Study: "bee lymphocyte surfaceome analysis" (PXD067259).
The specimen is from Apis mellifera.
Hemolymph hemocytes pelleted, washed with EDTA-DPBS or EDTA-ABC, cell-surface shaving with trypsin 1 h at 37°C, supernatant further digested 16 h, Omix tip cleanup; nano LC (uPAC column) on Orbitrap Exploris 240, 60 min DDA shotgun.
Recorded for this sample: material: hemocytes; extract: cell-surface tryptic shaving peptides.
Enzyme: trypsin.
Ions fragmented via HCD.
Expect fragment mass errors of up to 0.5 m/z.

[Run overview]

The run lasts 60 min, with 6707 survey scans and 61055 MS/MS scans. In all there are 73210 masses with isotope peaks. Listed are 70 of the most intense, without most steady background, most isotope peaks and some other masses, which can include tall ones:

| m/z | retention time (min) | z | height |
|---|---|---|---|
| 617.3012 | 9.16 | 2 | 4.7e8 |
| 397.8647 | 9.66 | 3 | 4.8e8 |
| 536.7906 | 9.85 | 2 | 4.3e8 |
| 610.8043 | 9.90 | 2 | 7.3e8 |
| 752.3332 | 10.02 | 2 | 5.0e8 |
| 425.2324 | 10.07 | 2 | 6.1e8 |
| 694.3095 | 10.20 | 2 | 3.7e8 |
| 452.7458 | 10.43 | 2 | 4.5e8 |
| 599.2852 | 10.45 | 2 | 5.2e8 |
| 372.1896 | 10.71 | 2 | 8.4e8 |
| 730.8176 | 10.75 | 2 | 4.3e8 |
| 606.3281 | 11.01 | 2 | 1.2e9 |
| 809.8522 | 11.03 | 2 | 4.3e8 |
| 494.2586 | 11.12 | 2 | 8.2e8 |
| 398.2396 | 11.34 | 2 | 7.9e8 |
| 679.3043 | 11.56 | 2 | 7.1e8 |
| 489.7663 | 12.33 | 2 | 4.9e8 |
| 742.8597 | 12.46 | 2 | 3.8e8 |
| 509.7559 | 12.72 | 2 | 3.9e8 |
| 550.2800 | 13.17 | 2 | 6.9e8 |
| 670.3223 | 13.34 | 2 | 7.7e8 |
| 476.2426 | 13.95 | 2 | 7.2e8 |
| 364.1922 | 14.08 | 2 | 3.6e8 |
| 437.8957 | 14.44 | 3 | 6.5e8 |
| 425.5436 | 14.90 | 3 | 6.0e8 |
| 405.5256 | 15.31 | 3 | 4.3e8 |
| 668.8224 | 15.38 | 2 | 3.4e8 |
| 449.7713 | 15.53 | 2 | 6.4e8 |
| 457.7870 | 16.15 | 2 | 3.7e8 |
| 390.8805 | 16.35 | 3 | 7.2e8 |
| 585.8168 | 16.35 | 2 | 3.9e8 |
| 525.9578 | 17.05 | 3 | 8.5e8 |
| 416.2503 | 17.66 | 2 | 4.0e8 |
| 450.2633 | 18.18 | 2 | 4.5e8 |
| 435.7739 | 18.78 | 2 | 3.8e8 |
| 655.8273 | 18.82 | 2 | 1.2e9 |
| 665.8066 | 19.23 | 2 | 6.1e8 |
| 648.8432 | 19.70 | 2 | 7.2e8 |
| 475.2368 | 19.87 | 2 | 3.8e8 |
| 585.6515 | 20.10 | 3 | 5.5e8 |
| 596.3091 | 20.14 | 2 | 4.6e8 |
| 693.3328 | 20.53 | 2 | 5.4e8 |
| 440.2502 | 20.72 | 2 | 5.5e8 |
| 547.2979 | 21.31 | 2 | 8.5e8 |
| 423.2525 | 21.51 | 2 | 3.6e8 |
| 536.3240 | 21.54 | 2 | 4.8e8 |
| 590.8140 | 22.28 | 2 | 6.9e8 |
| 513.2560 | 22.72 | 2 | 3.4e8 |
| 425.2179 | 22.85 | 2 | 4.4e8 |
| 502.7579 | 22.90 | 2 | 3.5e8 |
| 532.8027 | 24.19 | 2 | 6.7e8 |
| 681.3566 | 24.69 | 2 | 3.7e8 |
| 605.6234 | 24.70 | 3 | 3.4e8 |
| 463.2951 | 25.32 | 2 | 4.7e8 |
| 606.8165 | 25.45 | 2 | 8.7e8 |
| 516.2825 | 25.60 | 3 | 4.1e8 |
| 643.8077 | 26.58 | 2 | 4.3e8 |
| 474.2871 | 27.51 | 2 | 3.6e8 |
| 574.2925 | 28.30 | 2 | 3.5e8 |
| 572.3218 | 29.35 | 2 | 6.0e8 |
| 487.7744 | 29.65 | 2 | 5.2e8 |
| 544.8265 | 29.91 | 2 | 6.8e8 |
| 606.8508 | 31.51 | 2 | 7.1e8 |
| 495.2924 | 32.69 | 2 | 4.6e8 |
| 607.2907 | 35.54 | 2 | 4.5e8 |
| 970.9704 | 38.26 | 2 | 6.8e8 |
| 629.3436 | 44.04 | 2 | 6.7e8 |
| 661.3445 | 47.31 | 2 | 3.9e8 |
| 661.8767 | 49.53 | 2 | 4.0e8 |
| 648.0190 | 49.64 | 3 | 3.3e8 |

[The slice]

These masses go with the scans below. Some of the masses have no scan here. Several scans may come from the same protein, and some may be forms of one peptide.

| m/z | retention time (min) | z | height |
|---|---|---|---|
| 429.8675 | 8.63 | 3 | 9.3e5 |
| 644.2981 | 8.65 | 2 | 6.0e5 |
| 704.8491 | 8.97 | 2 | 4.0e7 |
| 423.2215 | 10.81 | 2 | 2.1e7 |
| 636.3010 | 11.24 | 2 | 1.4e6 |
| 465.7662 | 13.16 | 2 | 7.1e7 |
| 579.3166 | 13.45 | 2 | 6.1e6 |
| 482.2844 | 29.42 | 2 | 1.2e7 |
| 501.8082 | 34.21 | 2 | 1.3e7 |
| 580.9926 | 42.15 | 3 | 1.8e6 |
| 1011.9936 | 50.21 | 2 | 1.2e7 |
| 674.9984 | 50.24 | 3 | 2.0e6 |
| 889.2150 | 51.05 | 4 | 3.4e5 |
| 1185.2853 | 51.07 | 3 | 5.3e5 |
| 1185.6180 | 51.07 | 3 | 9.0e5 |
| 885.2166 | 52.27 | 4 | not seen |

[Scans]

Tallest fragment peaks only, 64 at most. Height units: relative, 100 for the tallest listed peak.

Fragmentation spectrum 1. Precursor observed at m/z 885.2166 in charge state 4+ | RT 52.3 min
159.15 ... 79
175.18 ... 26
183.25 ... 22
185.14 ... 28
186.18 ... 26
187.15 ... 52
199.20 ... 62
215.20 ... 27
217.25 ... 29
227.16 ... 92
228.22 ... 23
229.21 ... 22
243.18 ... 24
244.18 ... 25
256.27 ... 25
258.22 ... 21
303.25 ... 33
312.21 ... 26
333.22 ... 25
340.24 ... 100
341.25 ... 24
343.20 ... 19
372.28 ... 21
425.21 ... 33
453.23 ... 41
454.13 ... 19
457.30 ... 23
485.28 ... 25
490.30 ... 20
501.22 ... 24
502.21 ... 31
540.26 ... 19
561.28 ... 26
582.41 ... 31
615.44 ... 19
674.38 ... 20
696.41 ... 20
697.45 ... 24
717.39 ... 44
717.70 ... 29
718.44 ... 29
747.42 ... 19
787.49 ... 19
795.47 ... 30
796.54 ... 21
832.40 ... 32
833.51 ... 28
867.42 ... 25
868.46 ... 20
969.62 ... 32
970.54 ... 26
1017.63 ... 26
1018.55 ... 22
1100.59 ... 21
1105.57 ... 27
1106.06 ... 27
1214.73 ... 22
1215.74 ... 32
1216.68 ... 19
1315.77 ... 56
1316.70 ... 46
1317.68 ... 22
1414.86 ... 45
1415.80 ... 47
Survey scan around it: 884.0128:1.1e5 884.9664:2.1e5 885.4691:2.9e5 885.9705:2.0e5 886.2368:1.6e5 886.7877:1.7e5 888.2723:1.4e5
Peptide call: SVANFIDVNGVVIPELIENVVTNMHDSLTIQR as its M+1 isotope (95%)
Marked peaks: 159.15 = a2, 1315.77 = y11, 187.15 = b2, 1415.80 = y12 13C, 1316.70 = y11 13C, 1414.86 = y12, 717.39 = y6, 303.25 = y2, 832.40 = y7, 969.62 = y8, 1215.74 = b12, 1105.57 = y19 2+, 175.18 = y1, 1017.63 = b10, 485.28 = y8 2+, 1214.73 = y10, 258.22 = b3, 372.28 = b4, 1100.59 = y9, 615.44 = b6-NH3, 1216.68 = b12 13C, 747.42 = b7

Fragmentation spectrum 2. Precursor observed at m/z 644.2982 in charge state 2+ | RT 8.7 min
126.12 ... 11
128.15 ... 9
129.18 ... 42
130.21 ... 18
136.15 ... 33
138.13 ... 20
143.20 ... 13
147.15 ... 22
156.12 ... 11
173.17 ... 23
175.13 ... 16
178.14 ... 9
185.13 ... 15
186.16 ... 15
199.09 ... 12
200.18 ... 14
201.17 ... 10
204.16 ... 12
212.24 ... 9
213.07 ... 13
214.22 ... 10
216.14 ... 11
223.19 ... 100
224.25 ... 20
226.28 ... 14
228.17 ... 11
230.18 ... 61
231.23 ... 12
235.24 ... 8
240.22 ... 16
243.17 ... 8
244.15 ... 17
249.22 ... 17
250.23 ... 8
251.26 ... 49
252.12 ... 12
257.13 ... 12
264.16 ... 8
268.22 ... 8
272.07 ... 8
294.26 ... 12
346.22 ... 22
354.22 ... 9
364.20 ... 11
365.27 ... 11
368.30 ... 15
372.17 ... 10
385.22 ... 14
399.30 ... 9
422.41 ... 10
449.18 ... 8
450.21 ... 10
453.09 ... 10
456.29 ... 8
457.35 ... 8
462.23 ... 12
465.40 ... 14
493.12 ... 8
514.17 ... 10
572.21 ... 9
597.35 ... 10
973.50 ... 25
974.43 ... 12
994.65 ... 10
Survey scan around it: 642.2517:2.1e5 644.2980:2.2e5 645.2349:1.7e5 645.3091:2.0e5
Peptide call: HILEEENEM(ox)K (99%)
Marked peaks: 223.19 = a2, 251.26 = b2, 129.18 = y1-H2O, 346.22 = b3-H2O, 147.15 = y1, 294.26 = y2, 364.20 = b3, 493.12 = b4

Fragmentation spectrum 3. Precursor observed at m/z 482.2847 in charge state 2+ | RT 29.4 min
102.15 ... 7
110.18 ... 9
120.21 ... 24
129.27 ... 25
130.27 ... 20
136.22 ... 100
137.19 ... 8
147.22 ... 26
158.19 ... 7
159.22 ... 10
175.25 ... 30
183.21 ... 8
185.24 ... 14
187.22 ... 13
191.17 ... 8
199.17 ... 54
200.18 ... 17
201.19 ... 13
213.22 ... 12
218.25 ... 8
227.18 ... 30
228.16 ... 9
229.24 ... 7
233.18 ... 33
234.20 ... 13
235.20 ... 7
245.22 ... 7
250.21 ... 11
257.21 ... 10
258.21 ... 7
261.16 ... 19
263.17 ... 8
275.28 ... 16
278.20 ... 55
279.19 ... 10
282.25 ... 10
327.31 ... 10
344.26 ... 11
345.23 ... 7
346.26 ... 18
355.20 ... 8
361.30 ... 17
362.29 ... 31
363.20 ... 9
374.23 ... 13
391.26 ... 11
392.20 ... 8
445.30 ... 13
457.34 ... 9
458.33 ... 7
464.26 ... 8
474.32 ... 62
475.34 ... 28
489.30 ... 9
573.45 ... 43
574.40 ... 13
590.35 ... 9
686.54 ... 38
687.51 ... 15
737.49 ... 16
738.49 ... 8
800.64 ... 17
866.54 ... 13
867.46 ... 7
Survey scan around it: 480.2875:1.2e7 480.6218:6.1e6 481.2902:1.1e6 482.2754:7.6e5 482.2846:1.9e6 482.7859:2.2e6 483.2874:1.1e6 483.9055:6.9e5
Peptide call: YNLVLSVR (98%)
Marked peaks: 474.32 = y4, 278.20 = b2, 573.45 = y5, 686.54 = y6, 175.25 = y1, 261.16 = b2-NH3, 800.64 = y7, 361.30 = y3, 687.51 = y6 13C, 574.40 = y5 13C, 374.23 = b3-NH3, 250.21 = a2, 391.26 = b3, 257.21 = y2-NH3, 457.34 = y4-NH3, 158.19 = y1-NH3

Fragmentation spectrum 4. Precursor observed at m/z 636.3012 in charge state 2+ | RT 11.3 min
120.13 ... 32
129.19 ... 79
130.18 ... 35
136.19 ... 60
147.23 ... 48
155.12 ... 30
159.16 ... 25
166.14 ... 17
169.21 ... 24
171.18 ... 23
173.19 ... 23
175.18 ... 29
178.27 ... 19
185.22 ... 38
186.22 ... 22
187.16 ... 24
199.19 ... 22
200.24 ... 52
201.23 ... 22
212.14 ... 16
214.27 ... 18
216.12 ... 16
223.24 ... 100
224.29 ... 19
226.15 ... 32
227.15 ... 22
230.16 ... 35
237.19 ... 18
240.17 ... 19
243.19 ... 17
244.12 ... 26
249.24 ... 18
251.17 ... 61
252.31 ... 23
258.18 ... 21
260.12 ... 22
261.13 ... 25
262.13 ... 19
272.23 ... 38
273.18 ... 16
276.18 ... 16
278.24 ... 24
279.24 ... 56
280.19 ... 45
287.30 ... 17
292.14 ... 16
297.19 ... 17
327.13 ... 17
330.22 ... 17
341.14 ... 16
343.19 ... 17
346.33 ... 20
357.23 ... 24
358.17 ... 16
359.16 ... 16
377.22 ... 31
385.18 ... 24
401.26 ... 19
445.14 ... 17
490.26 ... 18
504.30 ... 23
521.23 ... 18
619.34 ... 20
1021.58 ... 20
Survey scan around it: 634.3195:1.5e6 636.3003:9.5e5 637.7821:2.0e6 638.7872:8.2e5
Compared with scan 2, this peptide measures about 15.99 Da lighter. The peaks in common include scan 2's b2 and y1. Moved by the same mass: that scan's y2 to 278.24.
Peptide call: HILEEENEMK (90%)
Marked peaks: 223.24 = a2, 129.19 = y1-H2O, 251.17 = b2, 147.23 = y1, 261.13 = y2-NH3, 278.24 = y2, 504.30 = y4-NH3, 260.12 = y2-H2O, 1021.58 = y8, 346.33 = b3-H2O, 521.23 = y4

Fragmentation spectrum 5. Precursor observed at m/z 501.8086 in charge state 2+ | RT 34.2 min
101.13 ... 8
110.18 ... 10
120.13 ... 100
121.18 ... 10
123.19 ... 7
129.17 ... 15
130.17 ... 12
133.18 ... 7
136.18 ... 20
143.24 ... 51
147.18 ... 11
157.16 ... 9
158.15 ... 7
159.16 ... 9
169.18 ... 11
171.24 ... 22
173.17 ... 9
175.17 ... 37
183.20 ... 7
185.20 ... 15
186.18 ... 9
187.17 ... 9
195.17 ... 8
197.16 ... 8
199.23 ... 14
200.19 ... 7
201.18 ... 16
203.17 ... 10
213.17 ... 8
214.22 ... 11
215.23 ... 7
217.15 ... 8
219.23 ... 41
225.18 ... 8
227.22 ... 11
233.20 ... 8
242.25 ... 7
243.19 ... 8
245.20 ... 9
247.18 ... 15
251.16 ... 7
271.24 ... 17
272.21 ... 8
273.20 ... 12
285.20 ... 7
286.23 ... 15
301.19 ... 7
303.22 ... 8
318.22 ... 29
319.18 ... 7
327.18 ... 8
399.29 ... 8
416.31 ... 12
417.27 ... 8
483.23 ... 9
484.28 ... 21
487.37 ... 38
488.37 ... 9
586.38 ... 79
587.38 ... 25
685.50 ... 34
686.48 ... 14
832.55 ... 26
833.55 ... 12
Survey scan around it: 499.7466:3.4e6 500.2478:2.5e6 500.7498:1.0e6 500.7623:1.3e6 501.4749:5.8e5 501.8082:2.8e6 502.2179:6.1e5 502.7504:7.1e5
Peptide call: GIFVVAIQR (99%)
Marked peaks: 120.13 = imm F, 586.38 = y5, 143.24 = a2, 487.37 = y4, 175.17 = y1, 685.50 = y6, 318.22 = b3, 832.55 = y7, 171.24 = b2, 286.23 = y2-NH3, 686.48 = y6 13C, 416.31 = y3, 833.55 = y7 13C, 488.37 = y4 13C, 157.16 = y1-H2O, 303.22 = y2, 285.20 = y2-H2O, 301.19 = b3-NH3

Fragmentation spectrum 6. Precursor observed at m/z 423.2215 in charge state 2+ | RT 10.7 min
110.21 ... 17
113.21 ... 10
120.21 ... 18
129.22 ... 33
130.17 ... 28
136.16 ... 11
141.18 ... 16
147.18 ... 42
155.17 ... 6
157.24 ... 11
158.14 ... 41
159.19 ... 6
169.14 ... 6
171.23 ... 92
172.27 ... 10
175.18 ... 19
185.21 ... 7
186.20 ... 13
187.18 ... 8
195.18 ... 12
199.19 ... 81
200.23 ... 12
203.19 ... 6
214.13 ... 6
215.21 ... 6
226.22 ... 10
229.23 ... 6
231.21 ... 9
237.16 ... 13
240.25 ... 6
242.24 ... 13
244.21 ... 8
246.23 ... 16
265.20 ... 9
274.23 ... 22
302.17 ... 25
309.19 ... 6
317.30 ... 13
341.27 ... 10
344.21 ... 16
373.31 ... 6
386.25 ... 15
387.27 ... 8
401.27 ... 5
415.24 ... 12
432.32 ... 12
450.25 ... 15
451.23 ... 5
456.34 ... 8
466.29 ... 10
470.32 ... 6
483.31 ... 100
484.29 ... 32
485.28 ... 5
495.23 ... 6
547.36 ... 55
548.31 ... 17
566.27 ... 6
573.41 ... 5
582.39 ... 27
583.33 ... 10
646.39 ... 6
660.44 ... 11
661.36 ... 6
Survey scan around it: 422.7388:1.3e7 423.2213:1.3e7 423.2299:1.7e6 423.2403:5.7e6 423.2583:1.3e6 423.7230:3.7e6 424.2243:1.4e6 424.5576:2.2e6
Peptide call: NALDDAVK (95%)
Marked peaks: 547.36 = y5, 147.18 = y1, 158.14 = a2, 129.22 = y1-H2O, 582.39 = b6-H2O, 274.23 = y5 2+, 548.31 = y5 13C, 246.23 = y2, 386.25 = a4, 186.20 = b2, 317.30 = y3, 432.32 = y4, 660.44 = y6, 229.23 = y2-NH3, 169.14 = b2-NH3, 661.36 = y6 13C

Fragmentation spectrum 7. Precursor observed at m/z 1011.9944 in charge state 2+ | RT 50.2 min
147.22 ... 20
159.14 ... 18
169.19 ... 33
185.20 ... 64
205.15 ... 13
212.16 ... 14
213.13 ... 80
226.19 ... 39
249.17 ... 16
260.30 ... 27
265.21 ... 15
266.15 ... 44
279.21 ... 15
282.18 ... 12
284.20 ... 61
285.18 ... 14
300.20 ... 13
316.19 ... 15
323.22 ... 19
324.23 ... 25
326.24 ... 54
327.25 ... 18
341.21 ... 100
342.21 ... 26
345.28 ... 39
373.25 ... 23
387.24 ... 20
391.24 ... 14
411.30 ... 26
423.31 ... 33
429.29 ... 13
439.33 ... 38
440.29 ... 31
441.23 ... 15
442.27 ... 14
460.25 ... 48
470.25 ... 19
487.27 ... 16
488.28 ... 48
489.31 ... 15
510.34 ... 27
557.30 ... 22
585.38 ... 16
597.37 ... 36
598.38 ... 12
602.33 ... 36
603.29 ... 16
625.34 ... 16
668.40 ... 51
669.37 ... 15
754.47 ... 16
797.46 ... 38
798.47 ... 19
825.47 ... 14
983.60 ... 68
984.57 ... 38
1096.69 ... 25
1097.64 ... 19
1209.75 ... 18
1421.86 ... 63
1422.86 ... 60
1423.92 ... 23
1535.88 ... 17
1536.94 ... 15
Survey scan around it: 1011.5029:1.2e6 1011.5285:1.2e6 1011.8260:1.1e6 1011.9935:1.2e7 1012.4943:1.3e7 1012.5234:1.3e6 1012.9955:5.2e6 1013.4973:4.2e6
Peptide call: DPAGFNPDLIWEASSYLK (99%)
Marked peaks: 341.21 = b4, 213.13 = b2, 983.60 = y8, 185.20 = a2, 1421.86 = y12, 284.20 = b3, 1422.86 = y12 13C, 668.40 = y6, 488.28 = b5, 460.25 = a5, 266.15 = b3-H2O, 984.57 = y8 13C, 797.46 = y7, 602.33 = b6, 597.37 = y5, 423.31 = y3, 510.34 = y4, 260.30 = y2, 1096.69 = y9, 147.22 = y1, 1097.64 = y9 13C, 798.47 = y7 13C, 323.22 = b4-H2O, 470.25 = b5-H2O, 1209.75 = y10, 159.14 = imm W, 1535.88 = y13, 585.38 = b6-NH3, 603.29 = b6 13C, 669.37 = y6 13C, 1536.94 = y13 13C, 489.31 = b5 13C, 598.38 = y5 13C

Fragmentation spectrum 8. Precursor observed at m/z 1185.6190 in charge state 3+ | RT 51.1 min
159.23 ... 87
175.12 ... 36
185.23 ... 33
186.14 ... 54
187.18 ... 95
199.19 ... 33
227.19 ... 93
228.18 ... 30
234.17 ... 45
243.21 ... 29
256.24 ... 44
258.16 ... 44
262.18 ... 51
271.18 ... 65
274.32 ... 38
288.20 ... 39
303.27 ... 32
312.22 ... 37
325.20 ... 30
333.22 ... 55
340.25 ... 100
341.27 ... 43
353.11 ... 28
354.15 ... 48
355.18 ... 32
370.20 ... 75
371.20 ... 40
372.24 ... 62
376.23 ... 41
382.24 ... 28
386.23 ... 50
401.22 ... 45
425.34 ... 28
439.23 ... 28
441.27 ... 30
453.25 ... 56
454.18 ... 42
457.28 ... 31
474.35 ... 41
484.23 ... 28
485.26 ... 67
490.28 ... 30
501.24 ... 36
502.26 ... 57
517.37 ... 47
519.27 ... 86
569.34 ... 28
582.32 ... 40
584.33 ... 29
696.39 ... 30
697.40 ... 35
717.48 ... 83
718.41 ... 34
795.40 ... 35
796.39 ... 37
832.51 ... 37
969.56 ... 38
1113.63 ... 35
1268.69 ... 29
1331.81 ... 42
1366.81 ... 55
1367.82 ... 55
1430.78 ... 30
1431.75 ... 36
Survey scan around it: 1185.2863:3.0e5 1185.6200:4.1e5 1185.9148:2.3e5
Peptide call: SVANFIDVNGVVIPELIENVVTNM(ox)HDSLTIQR as its M+2 isotope (85%)
Marked peaks: 187.18 = b2, 159.23 = a2, 519.27 = b5, 717.48 = y6, 372.24 = b4, 517.37 = y4, 258.16 = b3, 1331.81 = y11, 969.56 = y8, 832.51 = y7, 175.12 = y1, 718.41 = y6 13C, 303.27 = y2, 1430.78 = y12, 1268.69 = y22 2+

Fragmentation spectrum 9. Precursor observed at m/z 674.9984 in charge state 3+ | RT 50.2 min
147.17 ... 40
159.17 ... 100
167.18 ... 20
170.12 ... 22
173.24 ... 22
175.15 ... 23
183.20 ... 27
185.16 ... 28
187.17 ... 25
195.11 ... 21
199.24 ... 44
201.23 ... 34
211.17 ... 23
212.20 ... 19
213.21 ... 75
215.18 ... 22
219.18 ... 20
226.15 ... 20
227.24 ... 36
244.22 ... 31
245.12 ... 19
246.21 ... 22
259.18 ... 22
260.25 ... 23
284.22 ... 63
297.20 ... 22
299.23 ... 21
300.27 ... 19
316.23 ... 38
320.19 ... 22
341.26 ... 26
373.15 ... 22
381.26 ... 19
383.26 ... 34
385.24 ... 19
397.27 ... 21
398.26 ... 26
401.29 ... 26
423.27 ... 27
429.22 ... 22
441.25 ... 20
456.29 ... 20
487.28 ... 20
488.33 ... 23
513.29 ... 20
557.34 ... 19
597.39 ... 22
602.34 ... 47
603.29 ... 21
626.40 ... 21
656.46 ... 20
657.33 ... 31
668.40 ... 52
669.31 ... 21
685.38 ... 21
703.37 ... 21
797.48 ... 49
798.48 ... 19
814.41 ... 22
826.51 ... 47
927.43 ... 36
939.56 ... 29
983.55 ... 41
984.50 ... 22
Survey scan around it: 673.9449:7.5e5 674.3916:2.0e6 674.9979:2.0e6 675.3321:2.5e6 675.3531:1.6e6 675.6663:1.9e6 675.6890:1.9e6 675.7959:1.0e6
The same neutral mass as scan 7, at another charge and at about the same time. The peaks in common include scan 7's b6, y1, y2, y3, y5, y6, y7 and y8.
Peptide call: DPAGFNPDLIWEASSYLK (99%)
Marked peaks: 159.17 = imm W, 213.21 = b2, 284.22 = b3, 668.40 = y6, 797.48 = y7, 602.34 = b6, 983.55 = y8, 147.17 = y1, 927.43 = b9, 185.16 = a2, 423.27 = y3, 341.26 = b4, 260.25 = y2, 488.33 = b5, 984.50 = y8 13C, 814.41 = b8, 597.39 = y5, 669.31 = y6 13C, 195.11 = b2-H2O, 299.23 = y5 2+, 603.29 = b6 13C, 798.48 = y7 13C

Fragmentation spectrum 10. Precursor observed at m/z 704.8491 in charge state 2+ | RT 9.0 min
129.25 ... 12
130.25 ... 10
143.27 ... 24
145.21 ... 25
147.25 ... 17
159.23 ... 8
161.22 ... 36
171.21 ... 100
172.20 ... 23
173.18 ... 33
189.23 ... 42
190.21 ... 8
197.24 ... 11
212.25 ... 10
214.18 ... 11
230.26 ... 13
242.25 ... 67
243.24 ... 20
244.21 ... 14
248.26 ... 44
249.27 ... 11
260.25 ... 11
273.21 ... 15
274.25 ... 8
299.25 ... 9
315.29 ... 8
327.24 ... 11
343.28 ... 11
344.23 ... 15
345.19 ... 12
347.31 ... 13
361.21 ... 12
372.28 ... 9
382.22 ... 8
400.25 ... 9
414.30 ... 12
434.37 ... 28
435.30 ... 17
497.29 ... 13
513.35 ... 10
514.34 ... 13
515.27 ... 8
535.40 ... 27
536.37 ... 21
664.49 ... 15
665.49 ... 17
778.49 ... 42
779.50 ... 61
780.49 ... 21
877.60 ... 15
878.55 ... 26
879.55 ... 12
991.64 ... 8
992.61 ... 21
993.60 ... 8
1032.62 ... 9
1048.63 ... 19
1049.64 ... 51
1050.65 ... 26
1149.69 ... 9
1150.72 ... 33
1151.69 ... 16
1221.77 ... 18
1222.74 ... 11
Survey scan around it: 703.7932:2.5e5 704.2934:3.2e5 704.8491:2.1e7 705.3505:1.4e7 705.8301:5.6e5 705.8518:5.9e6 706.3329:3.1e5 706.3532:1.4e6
Peptide call: STATGNVNETSVTK (99%)
Marked peaks: 171.21 = b2-H2O, 242.25 = b3-H2O, 248.26 = y2, 189.23 = b2, 778.49 = y7, 161.22 = a2, 434.37 = y4, 535.40 = y5, 1048.63 = y10, 147.25 = y1, 877.60 = y8, 664.49 = y6, 230.26 = y2-H2O, 514.34 = b6-H2O, 347.31 = y3, 129.25 = y1-H2O, 361.21 = b4, 343.28 = b4-H2O, 260.25 = b3, 400.25 = b5-H2O, 1149.69 = y11, 991.64 = y9

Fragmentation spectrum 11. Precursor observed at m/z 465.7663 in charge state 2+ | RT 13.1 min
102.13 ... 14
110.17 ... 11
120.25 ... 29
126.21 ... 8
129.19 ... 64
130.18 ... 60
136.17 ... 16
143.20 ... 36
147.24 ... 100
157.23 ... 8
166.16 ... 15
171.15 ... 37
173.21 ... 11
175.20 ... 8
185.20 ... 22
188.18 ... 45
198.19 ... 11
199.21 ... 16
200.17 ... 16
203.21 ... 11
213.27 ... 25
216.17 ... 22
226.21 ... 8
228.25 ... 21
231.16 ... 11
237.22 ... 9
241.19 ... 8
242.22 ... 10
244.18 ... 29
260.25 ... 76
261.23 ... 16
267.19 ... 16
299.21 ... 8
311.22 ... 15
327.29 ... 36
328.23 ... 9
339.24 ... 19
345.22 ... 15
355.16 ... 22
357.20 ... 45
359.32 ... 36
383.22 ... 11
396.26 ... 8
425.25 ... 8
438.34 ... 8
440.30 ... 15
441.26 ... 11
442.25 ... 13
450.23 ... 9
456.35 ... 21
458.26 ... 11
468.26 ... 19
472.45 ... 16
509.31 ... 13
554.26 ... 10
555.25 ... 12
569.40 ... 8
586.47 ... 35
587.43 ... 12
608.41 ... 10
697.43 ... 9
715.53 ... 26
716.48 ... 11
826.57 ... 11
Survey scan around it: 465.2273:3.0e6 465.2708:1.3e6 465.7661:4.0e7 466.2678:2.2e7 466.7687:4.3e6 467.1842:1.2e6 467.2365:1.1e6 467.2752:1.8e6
Peptide call: NTENLVIK (99%)
Marked peaks: 147.24 = y1, 260.25 = y2, 129.19 = y1-H2O, 188.18 = a2, 359.32 = y3, 327.29 = b3-H2O, 586.47 = y5, 715.53 = y6, 216.17 = b2, 199.21 = b2-NH3, 472.45 = y4, 345.22 = b3, 442.25 = b4-NH3, 587.43 = y5 13C, 198.19 = b2-H2O, 716.48 = y6 13C, 242.22 = y2-H2O, 554.26 = b5-H2O, 569.40 = y5-NH3

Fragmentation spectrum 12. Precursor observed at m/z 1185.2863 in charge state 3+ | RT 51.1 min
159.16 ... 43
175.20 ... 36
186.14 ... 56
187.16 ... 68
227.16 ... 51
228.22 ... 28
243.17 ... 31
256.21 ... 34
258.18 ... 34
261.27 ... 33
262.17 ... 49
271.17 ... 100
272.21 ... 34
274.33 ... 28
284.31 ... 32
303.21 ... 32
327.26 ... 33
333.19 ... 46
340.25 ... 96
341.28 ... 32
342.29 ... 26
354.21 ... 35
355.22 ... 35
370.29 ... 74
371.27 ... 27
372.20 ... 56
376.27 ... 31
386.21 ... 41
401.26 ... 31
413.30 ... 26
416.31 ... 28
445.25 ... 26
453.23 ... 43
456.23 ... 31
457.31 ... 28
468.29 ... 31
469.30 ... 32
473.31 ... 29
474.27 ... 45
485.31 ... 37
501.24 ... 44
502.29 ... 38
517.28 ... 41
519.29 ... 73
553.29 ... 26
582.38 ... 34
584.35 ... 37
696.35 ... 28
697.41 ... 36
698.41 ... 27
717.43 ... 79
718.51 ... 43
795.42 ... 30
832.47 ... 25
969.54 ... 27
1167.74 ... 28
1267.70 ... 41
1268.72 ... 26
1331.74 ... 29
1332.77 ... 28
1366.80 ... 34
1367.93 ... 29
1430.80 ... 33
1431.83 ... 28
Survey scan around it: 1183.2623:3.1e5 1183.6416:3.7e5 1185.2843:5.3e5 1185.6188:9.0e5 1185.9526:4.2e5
Peptide call: SVANFIDVNGVVIPELIENVVTNM(ox)HDSLTIQR as its M+1 isotope (85%)
Marked peaks: 717.43 = y6, 519.29 = b5, 187.16 = b2, 372.20 = b4, 501.24 = b5-H2O, 718.51 = y6 13C, 159.16 = a2, 517.28 = y4, 485.31 = y8 2+, 175.20 = y1, 354.21 = b4-H2O, 258.18 = b3, 1430.80 = y12, 303.21 = y2, 1331.74 = y11, 1332.77 = y11 13C, 1431.83 = y12 13C, 416.31 = y3, 969.54 = y8, 832.47 = y7

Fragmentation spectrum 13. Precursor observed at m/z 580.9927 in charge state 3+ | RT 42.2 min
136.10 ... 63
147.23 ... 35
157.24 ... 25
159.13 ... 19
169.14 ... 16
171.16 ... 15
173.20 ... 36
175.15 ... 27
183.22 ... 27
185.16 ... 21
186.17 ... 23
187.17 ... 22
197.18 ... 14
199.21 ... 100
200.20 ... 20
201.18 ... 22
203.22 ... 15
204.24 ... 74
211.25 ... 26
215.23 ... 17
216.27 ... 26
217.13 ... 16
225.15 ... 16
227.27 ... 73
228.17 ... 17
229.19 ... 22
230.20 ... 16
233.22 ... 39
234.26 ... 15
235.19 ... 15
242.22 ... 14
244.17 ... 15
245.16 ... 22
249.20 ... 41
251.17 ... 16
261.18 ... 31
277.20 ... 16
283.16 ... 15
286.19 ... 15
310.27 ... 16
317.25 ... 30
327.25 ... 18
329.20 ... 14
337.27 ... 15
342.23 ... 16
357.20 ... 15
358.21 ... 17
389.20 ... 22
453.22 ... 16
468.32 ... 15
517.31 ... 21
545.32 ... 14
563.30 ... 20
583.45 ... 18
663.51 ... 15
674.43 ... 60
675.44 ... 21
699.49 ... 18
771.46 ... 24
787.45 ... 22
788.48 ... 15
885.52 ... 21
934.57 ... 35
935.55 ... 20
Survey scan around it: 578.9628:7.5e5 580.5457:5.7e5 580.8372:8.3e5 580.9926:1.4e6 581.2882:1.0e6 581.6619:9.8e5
Peptide call: SKEDILFHLQNVIGK (98%)
Marked peaks: 199.21 = b2-NH3, 204.24 = y2, 173.20 = b3 2+, 147.23 = y1, 317.25 = y3 or a3, 216.27 = b2, 771.46 = y7, 186.17 = y2-H2O, 327.25 = b3-H2O, 663.51 = b11 2+

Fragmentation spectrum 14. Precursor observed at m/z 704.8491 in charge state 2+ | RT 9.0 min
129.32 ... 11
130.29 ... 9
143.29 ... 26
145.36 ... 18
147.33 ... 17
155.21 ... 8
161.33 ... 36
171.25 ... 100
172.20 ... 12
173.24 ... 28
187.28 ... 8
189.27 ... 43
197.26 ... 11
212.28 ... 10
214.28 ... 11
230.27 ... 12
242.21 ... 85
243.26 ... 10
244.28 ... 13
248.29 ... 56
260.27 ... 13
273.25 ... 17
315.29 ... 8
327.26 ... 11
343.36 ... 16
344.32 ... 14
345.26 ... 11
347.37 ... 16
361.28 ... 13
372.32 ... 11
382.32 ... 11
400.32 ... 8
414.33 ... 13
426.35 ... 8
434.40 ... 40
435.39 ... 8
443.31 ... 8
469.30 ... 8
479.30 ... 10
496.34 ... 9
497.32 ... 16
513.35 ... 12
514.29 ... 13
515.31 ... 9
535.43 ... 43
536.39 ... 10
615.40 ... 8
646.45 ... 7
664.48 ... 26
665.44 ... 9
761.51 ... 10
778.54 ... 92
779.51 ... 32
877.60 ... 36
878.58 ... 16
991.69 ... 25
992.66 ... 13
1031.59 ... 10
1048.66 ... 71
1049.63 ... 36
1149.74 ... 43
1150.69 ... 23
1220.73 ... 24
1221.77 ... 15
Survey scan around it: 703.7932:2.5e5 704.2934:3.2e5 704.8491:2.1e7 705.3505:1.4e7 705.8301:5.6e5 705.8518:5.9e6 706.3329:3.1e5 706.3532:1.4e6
Same precursor as scan 10 and at about the same time. Recurring here: that scan's y4, y5, y6, y7, y8, y9, y10 and y11.
Peptide call: STATGNVNETSVTK (99%)
Marked peaks: 171.25 = b2-H2O, 778.54 = y7, 242.21 = b3-H2O, 1048.66 = y10, 248.29 = y2, 189.27 = b2, 535.43 = y5, 1149.74 = y11, 434.40 = y4, 877.60 = y8, 1049.63 = y10 13C, 161.33 = a2, 779.51 = y7 13C, 664.48 = y6, 991.69 = y9, 1220.73 = y12, 1150.69 = y11 13C, 147.33 = y1, 878.58 = y8 13C, 347.37 = y3, 343.36 = b4-H2O, 1221.77 = y12 13C, 260.27 = b3, 992.66 = y9 13C, 361.28 = b4, 514.29 = b6-H2O, 230.27 = y2-H2O, 129.32 = y1-H2O, 761.51 = y7-NH3, 1031.59 = y10-NH3, 536.39 = y5 13C, 496.34 = y9 2+, 665.44 = y6 13C, 435.39 = y4 13C, 400.32 = b5-H2O, 646.45 = y6-H2O

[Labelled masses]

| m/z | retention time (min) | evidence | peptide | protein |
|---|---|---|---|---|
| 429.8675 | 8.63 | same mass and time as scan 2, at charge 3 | HILEEENEM(ox)K | Small ribosomal subunit protein mS25 (A0A7M7GP01) |
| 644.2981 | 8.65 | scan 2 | HILEEENEM(ox)K | Small ribosomal subunit protein mS25 (A0A7M7GP01) |
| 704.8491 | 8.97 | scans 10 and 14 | STATGNVNETSVTK | Signal peptidase complex subunit 2 (A0A7M7R4J4) |
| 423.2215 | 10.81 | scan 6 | NALDDAVK | Signal peptidase complex subunit 2 (A0A7M7R4J4) |
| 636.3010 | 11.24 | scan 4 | HILEEENEMK | Small ribosomal subunit protein mS25 (A0A7M7GP01) |
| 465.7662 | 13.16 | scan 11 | NTENLVIK | Signal peptidase complex subunit 2 (A0A7M7R4J4) |
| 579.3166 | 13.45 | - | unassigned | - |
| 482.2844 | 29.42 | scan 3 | YNLVLSVR | Signal peptidase complex subunit 2 (A0A7M7R4J4) |
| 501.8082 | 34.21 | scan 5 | GIFVVAIQR | Signal peptidase complex subunit 2 (A0A7M7R4J4) |
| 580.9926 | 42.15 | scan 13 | SKEDILFHLQNVIGK | Small ribosomal subunit protein mS25 (A0A7M7GP01) |
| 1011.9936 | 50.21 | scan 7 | DPAGFNPDLIWEASSYLK | Signal peptidase complex subunit 2 (A0A7M7R4J4) |
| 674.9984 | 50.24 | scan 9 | DPAGFNPDLIWEASSYLK | Signal peptidase complex subunit 2 (A0A7M7R4J4) |
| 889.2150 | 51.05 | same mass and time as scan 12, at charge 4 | SVANFIDVNGVVIPELIENVVTNM(ox)HDSLTIQR as its M+1 isotope | Signal peptidase complex subunit 2 (A0A7M7R4J4) |
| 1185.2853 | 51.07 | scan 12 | SVANFIDVNGVVIPELIENVVTNM(ox)HDSLTIQR as its M+1 isotope | Signal peptidase complex subunit 2 (A0A7M7R4J4) |
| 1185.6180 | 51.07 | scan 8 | SVANFIDVNGVVIPELIENVVTNM(ox)HDSLTIQR as its M+2 isotope | Signal peptidase complex subunit 2 (A0A7M7R4J4) |
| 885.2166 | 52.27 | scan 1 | SVANFIDVNGVVIPELIENVVTNMHDSLTIQR as its M+1 isotope | Signal peptidase complex subunit 2 (A0A7M7R4J4) |

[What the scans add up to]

- Scans 1, 3, 5, 6, 7, 8, 9, 10, 11, 12 and 14: 7 peptides of Signal peptidase complex subunit 2 (410218, A0A7M7R4J4). These scans cover residues 6-13, 24-31, 104-130 and 136-189 of its 192 residues.
- Scans 2, 4 and 13: 2 peptides of Small ribosomal subunit protein mS25 (411924, A0A7M7GP01). These scans cover residues 95-109 and 112-121 of its 169 residues.